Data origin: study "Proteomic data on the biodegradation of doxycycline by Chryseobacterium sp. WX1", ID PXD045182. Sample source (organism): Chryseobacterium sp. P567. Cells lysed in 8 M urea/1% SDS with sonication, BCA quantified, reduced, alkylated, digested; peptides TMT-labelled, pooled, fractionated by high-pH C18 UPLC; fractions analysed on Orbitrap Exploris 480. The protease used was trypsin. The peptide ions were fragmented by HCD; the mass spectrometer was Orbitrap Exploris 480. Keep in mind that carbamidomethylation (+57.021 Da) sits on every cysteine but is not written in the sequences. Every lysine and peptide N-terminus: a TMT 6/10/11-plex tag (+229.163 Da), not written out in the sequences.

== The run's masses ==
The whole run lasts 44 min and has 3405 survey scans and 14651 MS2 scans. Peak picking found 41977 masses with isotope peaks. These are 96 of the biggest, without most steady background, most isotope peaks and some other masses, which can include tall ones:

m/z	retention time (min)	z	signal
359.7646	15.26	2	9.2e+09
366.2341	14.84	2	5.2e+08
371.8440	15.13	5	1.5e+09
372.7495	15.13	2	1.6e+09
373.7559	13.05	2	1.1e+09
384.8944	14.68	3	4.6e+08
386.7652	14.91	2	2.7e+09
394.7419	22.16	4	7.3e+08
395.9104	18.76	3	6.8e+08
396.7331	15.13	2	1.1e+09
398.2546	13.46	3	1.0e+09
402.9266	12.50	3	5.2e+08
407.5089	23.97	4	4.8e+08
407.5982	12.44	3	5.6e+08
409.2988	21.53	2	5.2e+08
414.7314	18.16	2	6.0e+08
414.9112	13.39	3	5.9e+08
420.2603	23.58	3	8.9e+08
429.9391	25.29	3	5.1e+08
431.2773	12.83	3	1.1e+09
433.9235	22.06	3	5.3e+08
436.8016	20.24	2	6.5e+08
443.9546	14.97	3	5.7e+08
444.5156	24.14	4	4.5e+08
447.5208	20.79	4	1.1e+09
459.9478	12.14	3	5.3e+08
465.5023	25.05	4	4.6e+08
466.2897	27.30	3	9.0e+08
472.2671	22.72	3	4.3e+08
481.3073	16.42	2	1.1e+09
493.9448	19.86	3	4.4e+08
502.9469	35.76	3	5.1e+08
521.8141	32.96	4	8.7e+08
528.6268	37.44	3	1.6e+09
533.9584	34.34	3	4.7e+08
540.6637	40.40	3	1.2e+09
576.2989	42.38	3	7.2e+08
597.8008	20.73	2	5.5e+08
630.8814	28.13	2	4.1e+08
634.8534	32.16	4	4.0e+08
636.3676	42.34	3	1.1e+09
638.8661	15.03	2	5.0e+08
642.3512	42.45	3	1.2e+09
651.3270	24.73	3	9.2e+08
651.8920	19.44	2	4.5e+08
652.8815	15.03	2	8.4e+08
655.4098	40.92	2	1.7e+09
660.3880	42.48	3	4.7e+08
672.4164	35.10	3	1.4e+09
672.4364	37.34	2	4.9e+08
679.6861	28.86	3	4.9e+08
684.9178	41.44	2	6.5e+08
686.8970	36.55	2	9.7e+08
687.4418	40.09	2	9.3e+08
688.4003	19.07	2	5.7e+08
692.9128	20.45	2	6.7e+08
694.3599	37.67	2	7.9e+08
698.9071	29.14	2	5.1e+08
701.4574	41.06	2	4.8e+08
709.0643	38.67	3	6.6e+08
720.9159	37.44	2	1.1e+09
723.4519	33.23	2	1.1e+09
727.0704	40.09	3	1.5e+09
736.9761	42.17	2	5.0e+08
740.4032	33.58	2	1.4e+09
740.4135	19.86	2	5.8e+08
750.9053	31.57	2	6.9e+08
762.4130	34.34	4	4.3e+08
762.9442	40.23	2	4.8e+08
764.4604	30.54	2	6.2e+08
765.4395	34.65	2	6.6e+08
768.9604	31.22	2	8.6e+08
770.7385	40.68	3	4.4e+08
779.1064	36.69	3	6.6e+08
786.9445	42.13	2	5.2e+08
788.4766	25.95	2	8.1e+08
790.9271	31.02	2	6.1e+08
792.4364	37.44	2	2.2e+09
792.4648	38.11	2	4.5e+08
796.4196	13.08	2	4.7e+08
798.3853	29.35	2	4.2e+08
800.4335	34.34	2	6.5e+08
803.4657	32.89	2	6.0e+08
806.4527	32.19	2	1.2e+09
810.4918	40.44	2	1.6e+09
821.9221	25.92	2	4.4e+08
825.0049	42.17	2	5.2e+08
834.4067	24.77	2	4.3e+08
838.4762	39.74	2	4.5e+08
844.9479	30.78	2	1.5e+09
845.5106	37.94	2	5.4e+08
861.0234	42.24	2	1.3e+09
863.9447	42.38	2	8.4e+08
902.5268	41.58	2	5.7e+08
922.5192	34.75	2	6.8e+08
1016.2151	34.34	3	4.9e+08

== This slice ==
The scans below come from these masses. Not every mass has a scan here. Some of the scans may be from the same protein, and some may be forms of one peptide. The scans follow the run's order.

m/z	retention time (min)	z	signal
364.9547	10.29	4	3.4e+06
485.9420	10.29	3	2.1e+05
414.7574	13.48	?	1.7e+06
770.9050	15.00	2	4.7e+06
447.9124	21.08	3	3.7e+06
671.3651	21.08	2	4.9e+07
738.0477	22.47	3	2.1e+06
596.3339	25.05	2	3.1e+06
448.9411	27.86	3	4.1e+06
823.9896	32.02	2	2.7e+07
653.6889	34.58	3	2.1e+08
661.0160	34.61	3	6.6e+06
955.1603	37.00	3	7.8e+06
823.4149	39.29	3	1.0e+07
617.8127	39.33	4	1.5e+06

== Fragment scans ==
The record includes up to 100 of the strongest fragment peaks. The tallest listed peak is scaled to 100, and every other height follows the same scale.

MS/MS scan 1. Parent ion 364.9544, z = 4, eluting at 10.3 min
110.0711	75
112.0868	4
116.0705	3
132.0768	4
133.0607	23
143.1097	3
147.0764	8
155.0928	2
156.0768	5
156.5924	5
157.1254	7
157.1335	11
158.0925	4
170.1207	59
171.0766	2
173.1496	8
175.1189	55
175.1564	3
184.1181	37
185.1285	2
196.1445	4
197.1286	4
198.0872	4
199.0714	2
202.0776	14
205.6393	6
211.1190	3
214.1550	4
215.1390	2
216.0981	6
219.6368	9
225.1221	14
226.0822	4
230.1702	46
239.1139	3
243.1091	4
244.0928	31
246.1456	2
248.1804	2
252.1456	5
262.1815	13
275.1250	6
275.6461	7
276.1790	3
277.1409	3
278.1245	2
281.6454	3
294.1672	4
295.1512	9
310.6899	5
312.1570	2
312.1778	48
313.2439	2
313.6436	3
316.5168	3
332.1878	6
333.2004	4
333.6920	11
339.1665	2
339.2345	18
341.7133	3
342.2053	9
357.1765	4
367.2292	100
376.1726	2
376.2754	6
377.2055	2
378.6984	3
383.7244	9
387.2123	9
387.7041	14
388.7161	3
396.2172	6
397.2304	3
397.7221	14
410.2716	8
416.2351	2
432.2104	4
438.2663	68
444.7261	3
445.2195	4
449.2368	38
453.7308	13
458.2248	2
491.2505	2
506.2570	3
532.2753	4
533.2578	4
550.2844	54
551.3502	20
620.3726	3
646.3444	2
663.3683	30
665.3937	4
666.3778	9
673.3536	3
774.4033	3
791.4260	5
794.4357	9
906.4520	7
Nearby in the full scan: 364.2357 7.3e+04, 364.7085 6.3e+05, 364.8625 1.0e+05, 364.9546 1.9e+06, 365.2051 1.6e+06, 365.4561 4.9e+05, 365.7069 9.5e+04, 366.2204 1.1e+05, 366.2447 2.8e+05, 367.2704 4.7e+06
Peak assignments: 367.2292 (b1); 110.0711 (imm(H)); 438.2663 (b2); 175.1189 (y1); 550.2844 (y4); 312.1778 (y2); 230.1702 (whole tag); 449.2368 (y3); 184.1181 (b1^2); 244.0928 (int N(deam)Q); 663.3683 (y5); 551.3502 (b3); 339.2345 (a1); 225.1221 (y3^2); 387.7041 (y6-NH3^2); 397.7221 (b5^2); 453.7308 (y7^2); 333.6920 (b4^2); 157.1335 (int AL-CO); 295.1512 (y2-NH3); 219.6368 (b2^2); 387.2123 (y6-H2O^2); 794.4357 (b5); 666.3778 (b4); 410.2716 (a2); 275.6461 (y4^2); 906.4520 (y7); 396.2172 (y6^2); 332.1878 (y5^2); 275.1250 (int HH); 216.0981 (int N(deam)Q-CO); 156.5924 (y2^2); 791.4260 (y6); 197.1286 (int IT-H2O); 532.2753 (y4-H2O); 432.2104 (y3-NH3); 357.1765 (int LN(deam)Q); 445.2195 (y7-NH3^2); 158.0925 (y1-NH3); 294.1672 (y2-H2O); 533.2578 (y4-NH3); 112.0868 (imm(R-NH3)); 388.7161 (b5-H2O^2); 239.1139 (int TH); 444.7261 (y7-H2O^2); 774.4033 (y6-NH3); 276.1790 (b3^2); 211.1190 (int TH-CO); 215.1390 (int IT); 458.2248 (int N(deam)QIT); 185.1285 (int AL); 376.1726 (int THH); 646.3444 (y5-NH3)
Rank 1: HALN(deam)QITHHR
Certainty: 99%
Protein: Damage-inducible protein DinB (EU348_19345, A0A411DS84, Chryseobacterium indologenes)

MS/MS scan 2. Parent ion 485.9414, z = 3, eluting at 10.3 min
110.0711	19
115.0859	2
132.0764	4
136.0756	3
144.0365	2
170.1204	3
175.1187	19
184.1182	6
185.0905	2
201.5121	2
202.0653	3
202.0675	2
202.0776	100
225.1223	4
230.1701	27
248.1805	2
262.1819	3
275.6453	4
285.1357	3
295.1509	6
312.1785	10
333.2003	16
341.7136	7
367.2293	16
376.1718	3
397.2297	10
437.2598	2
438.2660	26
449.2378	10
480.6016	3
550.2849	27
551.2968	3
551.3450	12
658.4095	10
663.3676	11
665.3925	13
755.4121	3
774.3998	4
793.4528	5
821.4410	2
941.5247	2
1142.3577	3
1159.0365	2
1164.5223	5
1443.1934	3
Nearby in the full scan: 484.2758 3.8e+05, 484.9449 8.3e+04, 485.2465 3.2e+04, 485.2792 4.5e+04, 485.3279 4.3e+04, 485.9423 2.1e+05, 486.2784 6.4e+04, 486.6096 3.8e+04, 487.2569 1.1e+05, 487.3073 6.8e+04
Relative to scan 1, this peptide measures about 0.99 Da lighter. Shared peaks include that scan's b3, y1, y2, y3, y3^2, y4, y4^2 and y5. Shifted by that mass, divided by the ion's charge: scan 1's b4 to 665.3925, b4^2 to 333.2003, b5 to 793.4528, b5^2 to 397.2297.
Peak assignments: 230.1701 (whole tag); 550.2849 (y4); 438.2660 (b2); 110.0711 (imm(H)); 175.1187 (y1); 367.2293 (b1); 333.2003 (b4^2); 665.3925 (b4); 551.3450 (b3); 663.3676 (y5); 397.2297 (b5^2); 312.1785 (y2); 449.2378 (y3); 184.1182 (b1^2); 295.1509 (y2-NH3); 793.4528 (b5); 275.6453 (y4^2); 774.3998 (y6-NH3); 225.1223 (y3^2); 376.1718 (int THH)
Rank 1: HALNQITHHR
Certainty: 99%
Protein: Damage-inducible protein DinB (EU348_19345, A0A411DS84, Chryseobacterium indologenes)

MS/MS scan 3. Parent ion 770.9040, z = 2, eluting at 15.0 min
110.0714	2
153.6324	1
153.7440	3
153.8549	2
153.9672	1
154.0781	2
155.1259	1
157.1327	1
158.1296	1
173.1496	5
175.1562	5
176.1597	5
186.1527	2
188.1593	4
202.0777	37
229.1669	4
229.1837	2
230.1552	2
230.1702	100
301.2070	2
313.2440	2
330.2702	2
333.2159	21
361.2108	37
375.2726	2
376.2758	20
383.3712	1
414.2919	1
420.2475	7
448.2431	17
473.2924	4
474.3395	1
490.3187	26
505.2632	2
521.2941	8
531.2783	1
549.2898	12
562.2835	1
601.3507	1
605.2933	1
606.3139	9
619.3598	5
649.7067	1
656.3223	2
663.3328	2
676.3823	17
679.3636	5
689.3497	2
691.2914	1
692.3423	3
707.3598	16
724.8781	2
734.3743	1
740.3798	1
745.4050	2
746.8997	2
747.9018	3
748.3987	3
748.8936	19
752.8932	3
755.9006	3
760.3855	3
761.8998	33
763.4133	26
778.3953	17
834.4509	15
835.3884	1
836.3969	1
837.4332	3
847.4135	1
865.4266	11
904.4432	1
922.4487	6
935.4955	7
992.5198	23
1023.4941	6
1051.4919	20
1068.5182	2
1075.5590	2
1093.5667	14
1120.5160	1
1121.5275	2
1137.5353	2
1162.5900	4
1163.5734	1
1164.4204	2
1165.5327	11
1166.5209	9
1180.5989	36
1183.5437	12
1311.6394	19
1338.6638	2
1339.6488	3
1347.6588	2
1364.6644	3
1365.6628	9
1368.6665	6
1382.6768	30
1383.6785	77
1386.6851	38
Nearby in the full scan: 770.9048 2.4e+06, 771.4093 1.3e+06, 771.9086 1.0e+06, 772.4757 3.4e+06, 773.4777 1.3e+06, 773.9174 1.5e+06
Peak assignments: 230.1702 (whole tag); 361.2108 (b1); 1180.5989 (y10); 761.8998 (precursor-H2O^2); 763.4133 (y5); 490.3187 (y2); 992.5198 (y8); 333.2159 (a1); 376.2758 (y1); 1051.4919 (b9); 448.2431 (b2); 676.3823 (y4); 778.3953 (b6); 707.3598 (b5); 834.4509 (y6); 1093.5667 (y9); 549.2898 (b3); 865.4266 (b7); 1165.5327 (b10); 606.3139 (b4); 521.2941 (a3); 935.4955 (y7); 420.2475 (a2); 1023.4941 (a9); 922.4487 (b8); 619.3598 (y3); 679.3636 (a5); 473.2924 (y2-NH3); 1162.5900 (y10-H2O); 760.3855 (b6-H2O); 837.4332 (a7); 689.3497 (b5-H2O); 1137.5353 (a10); 745.4050 (y5-H2O); 1075.5590 (y9-H2O); 1163.5734 (y10-NH3); 601.3507 (y3-H2O); 531.2783 (b3-H2O); 904.4432 (b8-H2O); 847.4135 (b7-H2O)
Rank 1: MSTGTASGENK
Certainty: 99%
Protein: Cell division protein FtsZ (ftsZ, A0A411DSA1, Chryseobacterium indologenes)

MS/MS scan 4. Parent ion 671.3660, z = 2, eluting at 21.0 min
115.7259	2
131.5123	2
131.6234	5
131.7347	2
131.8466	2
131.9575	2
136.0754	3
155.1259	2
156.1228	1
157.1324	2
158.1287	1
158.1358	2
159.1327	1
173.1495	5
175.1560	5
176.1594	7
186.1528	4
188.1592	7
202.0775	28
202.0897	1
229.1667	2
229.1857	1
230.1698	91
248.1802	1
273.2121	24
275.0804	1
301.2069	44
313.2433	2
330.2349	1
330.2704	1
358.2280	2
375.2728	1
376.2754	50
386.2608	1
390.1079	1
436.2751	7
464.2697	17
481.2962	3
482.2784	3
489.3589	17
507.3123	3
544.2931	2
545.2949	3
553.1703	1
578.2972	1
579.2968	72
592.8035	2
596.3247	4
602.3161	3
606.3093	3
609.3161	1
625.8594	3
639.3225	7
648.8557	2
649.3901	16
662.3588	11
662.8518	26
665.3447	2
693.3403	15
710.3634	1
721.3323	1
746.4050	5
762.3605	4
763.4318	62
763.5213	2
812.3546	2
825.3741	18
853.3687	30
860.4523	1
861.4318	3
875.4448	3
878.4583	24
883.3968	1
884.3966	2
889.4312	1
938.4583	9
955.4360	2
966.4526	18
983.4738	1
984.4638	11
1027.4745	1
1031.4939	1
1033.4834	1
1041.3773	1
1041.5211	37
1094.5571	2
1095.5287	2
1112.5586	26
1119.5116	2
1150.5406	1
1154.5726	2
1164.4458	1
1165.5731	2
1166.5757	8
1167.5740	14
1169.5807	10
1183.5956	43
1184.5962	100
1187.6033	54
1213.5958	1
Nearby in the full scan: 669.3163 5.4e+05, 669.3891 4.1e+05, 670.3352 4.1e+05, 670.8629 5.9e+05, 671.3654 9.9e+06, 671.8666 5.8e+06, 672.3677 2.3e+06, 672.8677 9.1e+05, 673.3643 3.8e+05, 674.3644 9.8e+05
Peak assignments: 230.1698 (whole tag); 579.2968 (b3); 763.4318 (y4); 376.2754 (y1); 301.2069 (b1); 1041.5211 (y6); 853.3687 (b5); 662.8518 (precursor-NH3^2); 878.4583 (y5); 273.2121 (a1); 966.4526 (b6); 825.3741 (a5); 464.2697 (b2); 489.3589 (y2); 649.3901 (y3); 693.3403 (b4); 662.3588 (precursor-H2O^2); 938.4583 (a6); 436.2751 (a2); 746.4050 (y4-NH3); 861.4318 (y5-NH3); 136.0754 (imm(Y)); 665.3447 (a4); 390.1079 (int DNC); 860.4523 (y5-H2O); 553.1703 (int YDNC); 275.0804 (int NC)
Rank 1: AYDNCIK
Certainty: 99%
Protein: ATP-dependent 6-phosphofructokinase (pfkA, A0A411DKE8, Chryseobacterium indologenes)

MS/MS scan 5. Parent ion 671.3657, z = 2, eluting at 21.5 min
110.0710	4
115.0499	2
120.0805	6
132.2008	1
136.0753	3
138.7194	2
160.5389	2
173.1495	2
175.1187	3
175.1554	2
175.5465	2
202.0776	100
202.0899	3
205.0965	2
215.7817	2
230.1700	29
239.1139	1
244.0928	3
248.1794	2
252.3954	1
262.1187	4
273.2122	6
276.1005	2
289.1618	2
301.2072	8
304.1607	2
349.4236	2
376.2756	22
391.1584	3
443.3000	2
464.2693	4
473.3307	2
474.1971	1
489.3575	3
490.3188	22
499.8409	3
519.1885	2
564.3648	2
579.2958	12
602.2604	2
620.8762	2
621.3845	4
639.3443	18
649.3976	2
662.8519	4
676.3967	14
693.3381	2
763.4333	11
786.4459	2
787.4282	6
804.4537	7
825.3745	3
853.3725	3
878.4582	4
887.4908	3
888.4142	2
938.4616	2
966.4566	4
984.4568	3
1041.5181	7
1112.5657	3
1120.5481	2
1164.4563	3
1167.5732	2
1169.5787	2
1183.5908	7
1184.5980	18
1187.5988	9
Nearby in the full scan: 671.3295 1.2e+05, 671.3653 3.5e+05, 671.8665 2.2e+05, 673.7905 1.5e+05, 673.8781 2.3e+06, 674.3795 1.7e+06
The same precursor as scan 4. Shared peaks include scan 4's b5, b6, y1, y2, y3, y4, y5 and y6.
Peak assignments: 230.1700 (whole tag); 376.2756 (y1); 579.2958 (b3); 763.4333 (y4); 301.2072 (b1); 1041.5181 (y6); 273.2122 (a1); 662.8519 (precursor-NH3^2); 966.4566 (b6); 464.2693 (b2); 878.4582 (y5); 489.3575 (y2); 136.0753 (imm(Y)); 853.3725 (b5); 825.3745 (a5); 649.3976 (y3); 693.3381 (b4); 938.4616 (a6)
Rank 1: AYDNCIK
Certainty: 99%
Protein: ATP-dependent 6-phosphofructokinase (pfkA, A0A411DKE8, Chryseobacterium indologenes)

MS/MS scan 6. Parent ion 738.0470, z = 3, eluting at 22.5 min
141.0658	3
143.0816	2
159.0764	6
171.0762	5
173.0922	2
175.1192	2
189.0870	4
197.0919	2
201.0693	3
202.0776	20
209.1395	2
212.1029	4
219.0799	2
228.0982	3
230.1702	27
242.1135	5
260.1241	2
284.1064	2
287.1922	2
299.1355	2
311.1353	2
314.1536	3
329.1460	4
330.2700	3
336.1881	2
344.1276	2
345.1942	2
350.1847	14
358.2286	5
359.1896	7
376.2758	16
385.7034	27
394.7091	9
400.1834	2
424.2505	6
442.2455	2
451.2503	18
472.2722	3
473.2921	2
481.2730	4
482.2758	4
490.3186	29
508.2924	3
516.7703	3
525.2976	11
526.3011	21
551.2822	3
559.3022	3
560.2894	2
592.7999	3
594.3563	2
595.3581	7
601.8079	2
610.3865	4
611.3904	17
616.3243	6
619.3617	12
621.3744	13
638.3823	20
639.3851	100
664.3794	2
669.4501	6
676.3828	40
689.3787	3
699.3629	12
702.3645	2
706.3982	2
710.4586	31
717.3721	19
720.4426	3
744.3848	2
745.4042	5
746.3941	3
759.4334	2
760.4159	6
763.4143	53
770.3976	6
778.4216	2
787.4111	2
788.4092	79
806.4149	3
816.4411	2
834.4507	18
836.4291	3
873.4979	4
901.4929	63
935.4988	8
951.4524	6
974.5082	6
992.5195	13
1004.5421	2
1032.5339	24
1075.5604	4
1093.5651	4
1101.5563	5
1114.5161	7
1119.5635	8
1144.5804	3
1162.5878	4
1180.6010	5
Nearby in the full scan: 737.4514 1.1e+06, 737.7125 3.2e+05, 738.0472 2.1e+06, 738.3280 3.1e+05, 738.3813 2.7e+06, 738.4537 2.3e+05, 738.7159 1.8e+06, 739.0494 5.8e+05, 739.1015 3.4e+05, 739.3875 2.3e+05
Compared with scan 3, the neutral mass is about 671.33 Da heavier. Shared peaks include that scan's y3, y4, y5, y6, y7, y8, y9 and y10. Shifted by that mass: that scan's b1 to 1032.5339 (b8 here), b2 to 1119.5635 (b9 here).
Peak assignments: 788.4092 (b6); 901.4929 (b7); 763.4143 (y5); 676.3828 (y4); 490.3186 (y2); 230.1702 (whole tag); 1032.5339 (b8); 717.3721 (b5); 834.4507 (y6); 376.2758 (y1); 992.5195 (y8); 699.3629 (b5-H2O); 619.3617 (y3); 935.4988 (y7); 1119.5635 (b9); 616.3243 (b4); 760.4159 (a6); 159.0764 (int GT); 974.5082 (y8-H2O); 770.3976 (b6-H2O); 1180.6010 (y10); 358.2286 (b1); 1101.5563 (b9-H2O); 242.1135 (int TGT-H2O); 745.4042 (y5-H2O); 171.0762 (int ST-H2O); 873.4979 (a7); 1162.5878 (y10-H2O); 1093.5651 (y9); 189.0870 (int ST); 1075.5604 (y9-H2O); 559.3022 (b3); 472.2722 (b2); 141.0658 (int GT-H2O); 746.3941 (y5-NH3); 201.0693 (int MS-H2O); 689.3787 (a5); 1004.5421 (a8); 260.1241 (int TGT); 219.0799 (int MS); 816.4411 (y6-H2O); 173.0922 (int TA); 473.2921 (y2-NH3)
Rank 1: QNSGTALMSTGTASGENK
Certainty: 99%
Protein: Cell division protein FtsZ (ftsZ, A0A411DSA1, Chryseobacterium indologenes)

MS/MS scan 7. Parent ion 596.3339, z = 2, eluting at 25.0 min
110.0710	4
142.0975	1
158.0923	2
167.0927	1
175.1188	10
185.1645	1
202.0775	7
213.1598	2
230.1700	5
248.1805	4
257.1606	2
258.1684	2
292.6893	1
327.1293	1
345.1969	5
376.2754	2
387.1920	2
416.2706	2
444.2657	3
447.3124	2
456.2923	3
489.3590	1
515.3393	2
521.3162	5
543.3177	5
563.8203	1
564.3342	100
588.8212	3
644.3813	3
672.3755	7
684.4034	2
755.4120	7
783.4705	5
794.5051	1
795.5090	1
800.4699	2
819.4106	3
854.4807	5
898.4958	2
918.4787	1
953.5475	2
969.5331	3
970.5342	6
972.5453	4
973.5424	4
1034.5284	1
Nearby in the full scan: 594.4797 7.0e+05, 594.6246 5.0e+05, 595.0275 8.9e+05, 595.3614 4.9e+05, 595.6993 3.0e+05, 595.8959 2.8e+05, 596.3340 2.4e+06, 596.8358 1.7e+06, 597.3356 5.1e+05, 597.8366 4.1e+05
Peak assignments: 564.3342 (precursor-CH4SO^2); 175.1188 (y1); 672.3755 (b4); 755.4120 (b5-CH4SO); 854.4807 (b6-CH4SO); 230.1700 (whole tag); 783.4705 (y7-CH4SO); 345.1969 (b1); 456.2923 (y4-CH4SO); 444.2657 (b2); 819.4106 (b5); 644.3813 (a4); 257.1606 (y2-NH3); 953.5475 (b7-CH4SO); 515.3393 (a3); 684.4034 (y6-CH4SO); 416.2706 (a2); 158.0923 (y1-NH3); 918.4787 (b6)
Rank 1: DVVEM(ox)VVR
Certainty: 99%
Protein: L-aspartate oxidase (nadB, A0A411DR77, Chryseobacterium indologenes)

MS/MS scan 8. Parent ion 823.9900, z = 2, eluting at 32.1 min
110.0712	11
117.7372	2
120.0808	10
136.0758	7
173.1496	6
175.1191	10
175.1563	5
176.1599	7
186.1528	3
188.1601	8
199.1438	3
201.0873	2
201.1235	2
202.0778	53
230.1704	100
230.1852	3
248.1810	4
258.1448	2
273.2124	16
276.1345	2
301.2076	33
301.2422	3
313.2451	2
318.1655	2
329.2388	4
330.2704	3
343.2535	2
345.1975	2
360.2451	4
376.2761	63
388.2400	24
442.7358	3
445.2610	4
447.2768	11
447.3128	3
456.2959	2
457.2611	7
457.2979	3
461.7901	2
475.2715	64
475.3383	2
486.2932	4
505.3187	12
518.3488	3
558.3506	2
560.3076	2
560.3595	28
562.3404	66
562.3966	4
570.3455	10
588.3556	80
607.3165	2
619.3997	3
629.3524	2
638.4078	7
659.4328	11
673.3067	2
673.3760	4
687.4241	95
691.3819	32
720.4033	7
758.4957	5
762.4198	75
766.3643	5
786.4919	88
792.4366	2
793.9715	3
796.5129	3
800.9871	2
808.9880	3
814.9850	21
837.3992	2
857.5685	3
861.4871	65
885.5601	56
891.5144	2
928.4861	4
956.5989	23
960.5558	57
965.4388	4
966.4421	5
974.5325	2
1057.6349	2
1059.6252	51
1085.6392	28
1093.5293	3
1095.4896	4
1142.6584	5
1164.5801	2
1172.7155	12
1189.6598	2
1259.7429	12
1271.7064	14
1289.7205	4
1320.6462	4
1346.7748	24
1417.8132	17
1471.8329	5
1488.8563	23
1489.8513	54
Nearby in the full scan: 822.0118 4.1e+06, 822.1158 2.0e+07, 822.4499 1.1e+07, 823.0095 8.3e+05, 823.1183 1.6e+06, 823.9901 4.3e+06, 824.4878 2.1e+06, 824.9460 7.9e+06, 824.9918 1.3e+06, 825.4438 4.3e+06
Peak assignments: 230.1704 (whole tag); 687.4241 (b5); 786.4919 (b6); 588.3556 (b4); 762.4198 (y5); 562.3404 (y3); 861.4871 (y6); 475.2715 (b3); 376.2761 (y1); 960.5558 (y7); 885.5601 (b7); 1059.6252 (y8); 301.2076 (b1); 691.3819 (y4); 560.3595 (a4); 1085.6392 (b9); 388.2400 (b2); 1346.7748 (y11); 956.5989 (b8); 814.9850 (precursor-H2O^2); 273.2124 (a1); 1271.7064 (b11); 1259.7429 (y10); 1172.7155 (y9); 505.3187 (y2); 659.4328 (a5); 447.2768 (a3); 570.3455 (b4-H2O); 457.2611 (b3-H2O); 758.4957 (a6); 1142.6584 (b10); 673.3760 (y4-H2O); 360.2451 (a2); 857.5685 (a7); 199.1438 (int VV); 201.1235 (int SI); 201.0873 (int AE)
Rank 1: ASSIVVVAEGEK
Certainty: 99%
Protein: ATP-dependent 6-phosphofructokinase (pfkA, A0A411DKE8, Chryseobacterium indologenes)
Probably co-isolated: VQVSNGDIGFIDR (2+), giving 175.1191 (y1); 457.2979 (b2); 607.3165 (y5); 720.4033 (y6); 1093.5293 (y10); 1320.6462 (y12)

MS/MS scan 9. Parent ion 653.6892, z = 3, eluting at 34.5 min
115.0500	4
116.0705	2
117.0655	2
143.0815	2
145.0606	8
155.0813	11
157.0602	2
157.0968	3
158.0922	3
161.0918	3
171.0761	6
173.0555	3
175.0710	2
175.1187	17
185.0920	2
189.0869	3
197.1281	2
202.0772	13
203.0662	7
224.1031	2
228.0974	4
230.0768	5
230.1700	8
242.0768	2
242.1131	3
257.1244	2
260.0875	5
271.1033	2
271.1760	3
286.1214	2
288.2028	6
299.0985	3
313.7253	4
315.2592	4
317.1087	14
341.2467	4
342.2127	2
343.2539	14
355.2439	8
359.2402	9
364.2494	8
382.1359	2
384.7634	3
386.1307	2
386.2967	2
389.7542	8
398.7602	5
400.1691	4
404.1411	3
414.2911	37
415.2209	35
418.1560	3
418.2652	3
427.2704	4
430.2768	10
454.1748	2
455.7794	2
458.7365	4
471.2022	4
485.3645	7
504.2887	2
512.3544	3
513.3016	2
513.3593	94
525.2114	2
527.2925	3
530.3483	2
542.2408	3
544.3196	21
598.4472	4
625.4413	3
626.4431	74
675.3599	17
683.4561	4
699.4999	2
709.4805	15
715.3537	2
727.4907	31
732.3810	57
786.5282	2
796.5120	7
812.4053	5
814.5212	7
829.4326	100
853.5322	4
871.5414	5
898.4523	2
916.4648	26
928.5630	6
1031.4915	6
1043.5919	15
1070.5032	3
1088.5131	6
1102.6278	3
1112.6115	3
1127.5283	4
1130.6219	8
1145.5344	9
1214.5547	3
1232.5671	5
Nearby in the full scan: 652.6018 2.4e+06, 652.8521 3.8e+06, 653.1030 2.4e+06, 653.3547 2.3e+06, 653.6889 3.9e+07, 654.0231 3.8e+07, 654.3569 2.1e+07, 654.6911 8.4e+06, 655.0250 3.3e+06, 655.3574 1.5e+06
Peak assignments: 829.4326 (y8); 513.3593 (b3); 626.4431 (b4); 732.3810 (y7); 414.2911 (b2); 415.2209 (y8^2); 727.4907 (b5); 916.4648 (y9); 544.3196 (y5); 675.3599 (y6); 175.1187 (y1); 709.4805 (b5-H2O); 1043.5919 (b9); 317.1087 (int SGGD); 343.2539 (b1); 155.0813 (int PG); 430.2768 (y4); 1145.5344 (y12); 359.2402 (y3); 1130.6219 (b10); 230.1700 (whole tag); 145.0606 (int SG); 814.5212 (b6); 485.3645 (a3); 203.0662 (int DS); 796.5120 (b6-H2O); 1031.4915 (y10); 1088.5131 (y11); 928.5630 (b8); 171.0761 (int TS-H2O); 288.2028 (y2); 871.5414 (b7); 1232.5671 (y13); 260.0875 (int GDS); 812.4053 (y8-NH3); 230.0768 (int GGD); 315.2592 (a1); 115.0500 (int GG); 853.5322 (b7-H2O); 458.7365 (y9^2); 1127.5283 (y12-H2O); 471.2022 (int PGMNA); 598.4472 (a4); 1102.6278 (a10); 157.0968 (int SP-CO); 527.2925 (y5-NH3); 1214.5547 (y13-H2O); 189.0869 (int TS); 542.2408 (int PGMNAA); 242.1131 (int SPG); 1112.6115 (b10-H2O); 158.0922 (y1-NH3); 271.1760 (y2-NH3); 173.0555 (int GD); 161.0918 (int TS-CO); 1070.5032 (y11-H2O); 286.1214 (int PGM); 257.1244 (int NAA); 699.4999 (a5); 224.1031 (int SPG-H2O); 143.0815 (int AA); 185.0920 (int SP); 386.2967 (a2); 175.0710 (int DS-CO); 117.0655 (int SG-CO); 786.5282 (a6); 898.4523 (y9-H2O); 342.2127 (y3-NH3); 715.3537 (y7-NH3); 242.0768 (int GDS-H2O)
Rank 1: IAVLTSGGDSPGMNAALR
Certainty: 99%
Protein: ATP-dependent 6-phosphofructokinase (pfkA, A0A411DKE8, Chryseobacterium indologenes)

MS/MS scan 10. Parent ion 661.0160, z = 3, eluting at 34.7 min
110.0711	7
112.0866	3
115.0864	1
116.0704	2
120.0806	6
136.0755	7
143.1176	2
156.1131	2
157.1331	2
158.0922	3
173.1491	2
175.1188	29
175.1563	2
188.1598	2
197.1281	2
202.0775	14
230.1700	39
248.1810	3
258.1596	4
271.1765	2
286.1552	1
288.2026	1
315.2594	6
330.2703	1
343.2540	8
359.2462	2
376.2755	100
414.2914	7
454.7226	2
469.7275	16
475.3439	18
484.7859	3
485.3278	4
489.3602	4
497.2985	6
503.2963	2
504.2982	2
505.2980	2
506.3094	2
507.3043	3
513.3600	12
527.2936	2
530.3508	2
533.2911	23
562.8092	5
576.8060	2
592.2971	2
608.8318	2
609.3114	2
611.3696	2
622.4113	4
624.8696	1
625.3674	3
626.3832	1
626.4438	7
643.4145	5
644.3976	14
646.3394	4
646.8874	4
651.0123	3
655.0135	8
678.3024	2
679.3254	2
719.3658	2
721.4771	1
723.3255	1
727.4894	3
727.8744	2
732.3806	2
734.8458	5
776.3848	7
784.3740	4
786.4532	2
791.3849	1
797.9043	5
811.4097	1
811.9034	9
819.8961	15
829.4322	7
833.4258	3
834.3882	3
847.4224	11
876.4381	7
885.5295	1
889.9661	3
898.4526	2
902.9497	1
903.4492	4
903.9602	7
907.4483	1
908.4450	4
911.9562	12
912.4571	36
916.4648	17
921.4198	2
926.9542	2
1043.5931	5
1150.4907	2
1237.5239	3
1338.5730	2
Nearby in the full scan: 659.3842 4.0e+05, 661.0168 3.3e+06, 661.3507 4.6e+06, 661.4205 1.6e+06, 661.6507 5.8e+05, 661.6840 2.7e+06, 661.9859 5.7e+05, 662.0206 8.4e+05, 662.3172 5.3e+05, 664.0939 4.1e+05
Against scan 9, this peptide measures about 21.98 Da heavier. Recurring here: that scan's b3, b4, b5, y1, y2, y7, y8 and y9.
Peak assignments: 230.1700 (whole tag); 175.1188 (y1); 916.4648 (y9); 819.8961 (y17^2); 513.3600 (b3); 655.0135 (precursor-H2O^3); 343.2540 (b1); 829.4322 (y8); 414.2914 (b2); 626.4438 (b4); 315.2594 (a1); 734.8458 (y15^2); 784.3740 (y16^2); 158.0922 (y1-NH3); 1237.5239 (y13-NH3); 727.4894 (b5); 112.0866 (imm(R-NH3)); 271.1765 (y2-NH3); 678.3024 (y14^2); 527.2936 (y5-NH3); 1150.4907 (y12-NH3); 898.4526 (y9-H2O); 1338.5730 (y14-NH3); 732.3806 (y7); 288.2026 (y2)
Rank 1: IAVLTSGGDSPGMNAALR and a sodium ion in place of a proton (+21.982 Da), position not fixed by the fragments
Certainty: 90%
Protein: ATP-dependent 6-phosphofructokinase (pfkA, A0A411DKE8, Chryseobacterium indologenes)

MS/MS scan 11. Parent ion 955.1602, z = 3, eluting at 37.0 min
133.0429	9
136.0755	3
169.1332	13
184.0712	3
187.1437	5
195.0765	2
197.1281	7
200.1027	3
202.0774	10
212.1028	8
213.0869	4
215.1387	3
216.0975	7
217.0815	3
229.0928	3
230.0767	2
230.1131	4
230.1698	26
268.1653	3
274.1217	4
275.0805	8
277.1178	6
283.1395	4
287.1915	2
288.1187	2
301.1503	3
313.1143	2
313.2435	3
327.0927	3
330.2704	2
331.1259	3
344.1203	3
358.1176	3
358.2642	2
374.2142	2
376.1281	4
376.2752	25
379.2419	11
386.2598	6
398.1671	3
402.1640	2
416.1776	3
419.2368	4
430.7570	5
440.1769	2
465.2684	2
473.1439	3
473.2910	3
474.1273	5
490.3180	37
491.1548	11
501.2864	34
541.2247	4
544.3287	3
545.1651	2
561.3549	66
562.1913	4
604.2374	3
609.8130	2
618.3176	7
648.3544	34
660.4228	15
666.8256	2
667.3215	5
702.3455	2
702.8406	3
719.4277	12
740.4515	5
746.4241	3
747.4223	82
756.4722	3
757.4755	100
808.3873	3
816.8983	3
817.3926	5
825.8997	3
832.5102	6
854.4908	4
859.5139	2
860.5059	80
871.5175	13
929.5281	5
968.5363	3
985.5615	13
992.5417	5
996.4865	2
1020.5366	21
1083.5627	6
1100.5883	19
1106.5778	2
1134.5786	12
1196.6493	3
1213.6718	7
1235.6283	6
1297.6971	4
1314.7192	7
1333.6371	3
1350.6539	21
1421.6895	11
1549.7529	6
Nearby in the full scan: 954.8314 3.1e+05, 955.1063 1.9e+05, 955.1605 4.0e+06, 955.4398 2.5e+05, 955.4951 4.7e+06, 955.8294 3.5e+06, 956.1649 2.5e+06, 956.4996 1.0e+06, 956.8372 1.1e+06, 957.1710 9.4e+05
Peak assignments: 757.4755 (y5); 747.4223 (b5); 860.5059 (b6); 561.3549 (y3); 490.3180 (y2); 648.3544 (b4); 501.2864 (b3); 230.1698 (whole tag); 376.2752 (y1); 1350.6539 (b10); 1020.5366 (b7); 1100.5883 (y8); 660.4228 (y4); 985.5615 (y7); 169.1332 (int PV-CO); 871.5175 (y6); 719.4277 (a5); 1134.5786 (b8); 491.1548 (int CNTD); 379.2419 (y5^2); 1421.6895 (b11); 133.0429 (imm(C(cam))); 275.0805 (int CN); 212.1028 (int NP); 1314.7192 (y10); 1213.6718 (y9); 197.1281 (int PV); 216.0975 (int NT); 1549.7529 (b12); 1235.6283 (b9); 386.2598 (b2); 832.5102 (a6); 1083.5627 (y8-NH3); 740.4515 (y5-NH3); 992.5417 (a7); 187.1437 (int TL-CO); 376.1281 (int CNT); 274.1217 (int IC); 283.1395 (int AQT-H2O); 1297.6971 (y10-NH3); 854.4908 (y6-NH3); 230.1131 (int QT); 473.2910 (a3); 301.1503 (int AQT); 217.0815 (int TD); 1333.6371 (b10-NH3); 968.5363 (y7-NH3); 544.3287 (y3-NH3); 200.1027 (int AQ); 268.1653 (int PVA); 215.1387 (int TL); 344.1203 (int DNN); 229.0928 (int NN); 331.1259 (int NTD); 416.1776 (int TDAQ); 1196.6493 (y9-NH3); 358.1176 (int CNT-H2O); 230.0767 (int DN); 402.1640 (int NTDA); 313.1143 (int NTD-H2O); 287.1915 (b1); 358.2642 (a2); 288.1187 (int TDA); 1106.5778 (a8)
Rank 1: GVDFVICNTDAQTLDNNPVANK
Certainty: 99%
Protein: Cell division protein FtsZ (ftsZ, A0A411DSA1, Chryseobacterium indologenes)

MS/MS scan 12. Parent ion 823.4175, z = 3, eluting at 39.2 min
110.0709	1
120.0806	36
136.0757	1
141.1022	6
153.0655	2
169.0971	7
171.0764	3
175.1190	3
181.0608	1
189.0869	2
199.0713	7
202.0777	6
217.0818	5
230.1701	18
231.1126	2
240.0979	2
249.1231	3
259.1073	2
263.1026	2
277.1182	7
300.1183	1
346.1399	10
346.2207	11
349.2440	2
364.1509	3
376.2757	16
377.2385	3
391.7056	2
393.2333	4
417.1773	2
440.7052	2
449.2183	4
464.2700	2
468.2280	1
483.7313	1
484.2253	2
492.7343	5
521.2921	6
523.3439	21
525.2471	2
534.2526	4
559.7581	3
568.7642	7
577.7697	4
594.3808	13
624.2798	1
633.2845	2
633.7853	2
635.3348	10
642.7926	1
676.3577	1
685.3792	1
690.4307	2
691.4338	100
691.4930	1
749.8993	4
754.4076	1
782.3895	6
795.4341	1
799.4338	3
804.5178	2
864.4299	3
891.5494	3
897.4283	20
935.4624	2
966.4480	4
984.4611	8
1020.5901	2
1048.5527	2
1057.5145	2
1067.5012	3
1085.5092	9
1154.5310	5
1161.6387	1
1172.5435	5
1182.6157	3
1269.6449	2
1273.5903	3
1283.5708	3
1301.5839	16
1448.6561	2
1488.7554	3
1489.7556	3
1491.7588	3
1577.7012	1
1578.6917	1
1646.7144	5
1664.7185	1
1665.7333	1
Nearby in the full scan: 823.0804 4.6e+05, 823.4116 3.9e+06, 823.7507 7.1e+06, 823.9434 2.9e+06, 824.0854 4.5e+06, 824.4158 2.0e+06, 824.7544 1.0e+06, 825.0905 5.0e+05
Peak assignments: 691.4338 (y4); 120.0806 (imm(F)); 523.3439 (y2); 897.4283 (b5); 230.1701 (whole tag); 1301.5839 (b9); 376.2757 (y1); 594.3808 (y3); 346.2207 (y4^2); 635.3348 (b3); 346.1399 (int SEF-H2O); 1085.5092 (b7); 984.4611 (b6); 199.0713 (int SE-H2O); 277.1182 (int EF); 169.0971 (int PA); 141.1022 (int PA-CO); 521.2921 (b2); 1646.7144 (b12-H2O); 1154.5310 (b8-H2O); 1172.5435 (b8); 217.0818 (int SE); 393.2333 (b1); 966.4480 (b6-H2O); 249.1231 (int EF-CO); 891.5494 (y6); 1273.5903 (a9); 1067.5012 (b7-H2O); 171.0764 (int ST-H2O); 364.1509 (int SEF); 1283.5708 (b9-H2O); 259.1073 (int EF-H2O); 1057.5145 (a7); 263.1026 (int FD); 1448.6561 (b10); 189.0869 (int ST); 804.5178 (y5); 1020.5901 (y7); 1665.7333 (b12 M+1); 136.0757 (imm(Y)); 1578.6917 (b11 M+1); 1577.7012 (b11); 1664.7185 (b12)
Rank 1: YQNFDSTSEFESIPAFK
Certainty: 99%
Protein: Cell division protein FtsZ (ftsZ, A0A411DSA1, Chryseobacterium indologenes)

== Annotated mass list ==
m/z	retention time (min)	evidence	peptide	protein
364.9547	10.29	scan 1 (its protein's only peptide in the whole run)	HALN(deam)QITHHR	Damage-inducible protein DinB (A0A411DS84) (rests on one peptide)
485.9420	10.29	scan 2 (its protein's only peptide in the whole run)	HALNQITHHR	Damage-inducible protein DinB (A0A411DS84) (rests on one peptide)
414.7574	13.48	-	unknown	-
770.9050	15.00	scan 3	MSTGTASGENK	ftsZ
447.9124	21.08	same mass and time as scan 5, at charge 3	AYDNCIK	pfkA
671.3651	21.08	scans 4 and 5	AYDNCIK	pfkA
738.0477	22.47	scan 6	QNSGTALMSTGTASGENK	ftsZ
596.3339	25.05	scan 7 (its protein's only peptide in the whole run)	DVVEM(ox)VVR	nadB (rests on one peptide)
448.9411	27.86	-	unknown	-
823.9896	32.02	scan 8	ASSIVVVAEGEK	pfkA
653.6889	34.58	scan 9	IAVLTSGGDSPGMNAALR	pfkA
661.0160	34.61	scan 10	IAVLTSGGDSPGMNAALR + a sodium ion in place of a proton (+21.982 Da) (site open)	pfkA
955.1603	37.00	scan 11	GVDFVICNTDAQTLDNNPVANK	ftsZ
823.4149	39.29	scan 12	YQNFDSTSEFESIPAFK	ftsZ
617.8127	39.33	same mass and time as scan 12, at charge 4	YQNFDSTSEFESIPAFK	ftsZ

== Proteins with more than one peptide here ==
- Scans 3, 6, 11 and 12: 4 peptides of Cell division protein FtsZ (ftsZ, A0A411DSA1, Chryseobacterium indologenes). These scans cover residues 44-65, 226-243 and 581-597 of its 637 residues.
- Scans 4, 5, 8, 9 and 10: 3 peptides of ATP-dependent 6-phosphofructokinase (pfkA, A0A411DKE8, Chryseobacterium indologenes). These scans cover residues 9-26, 90-96 and 220-231 of its 328 residues.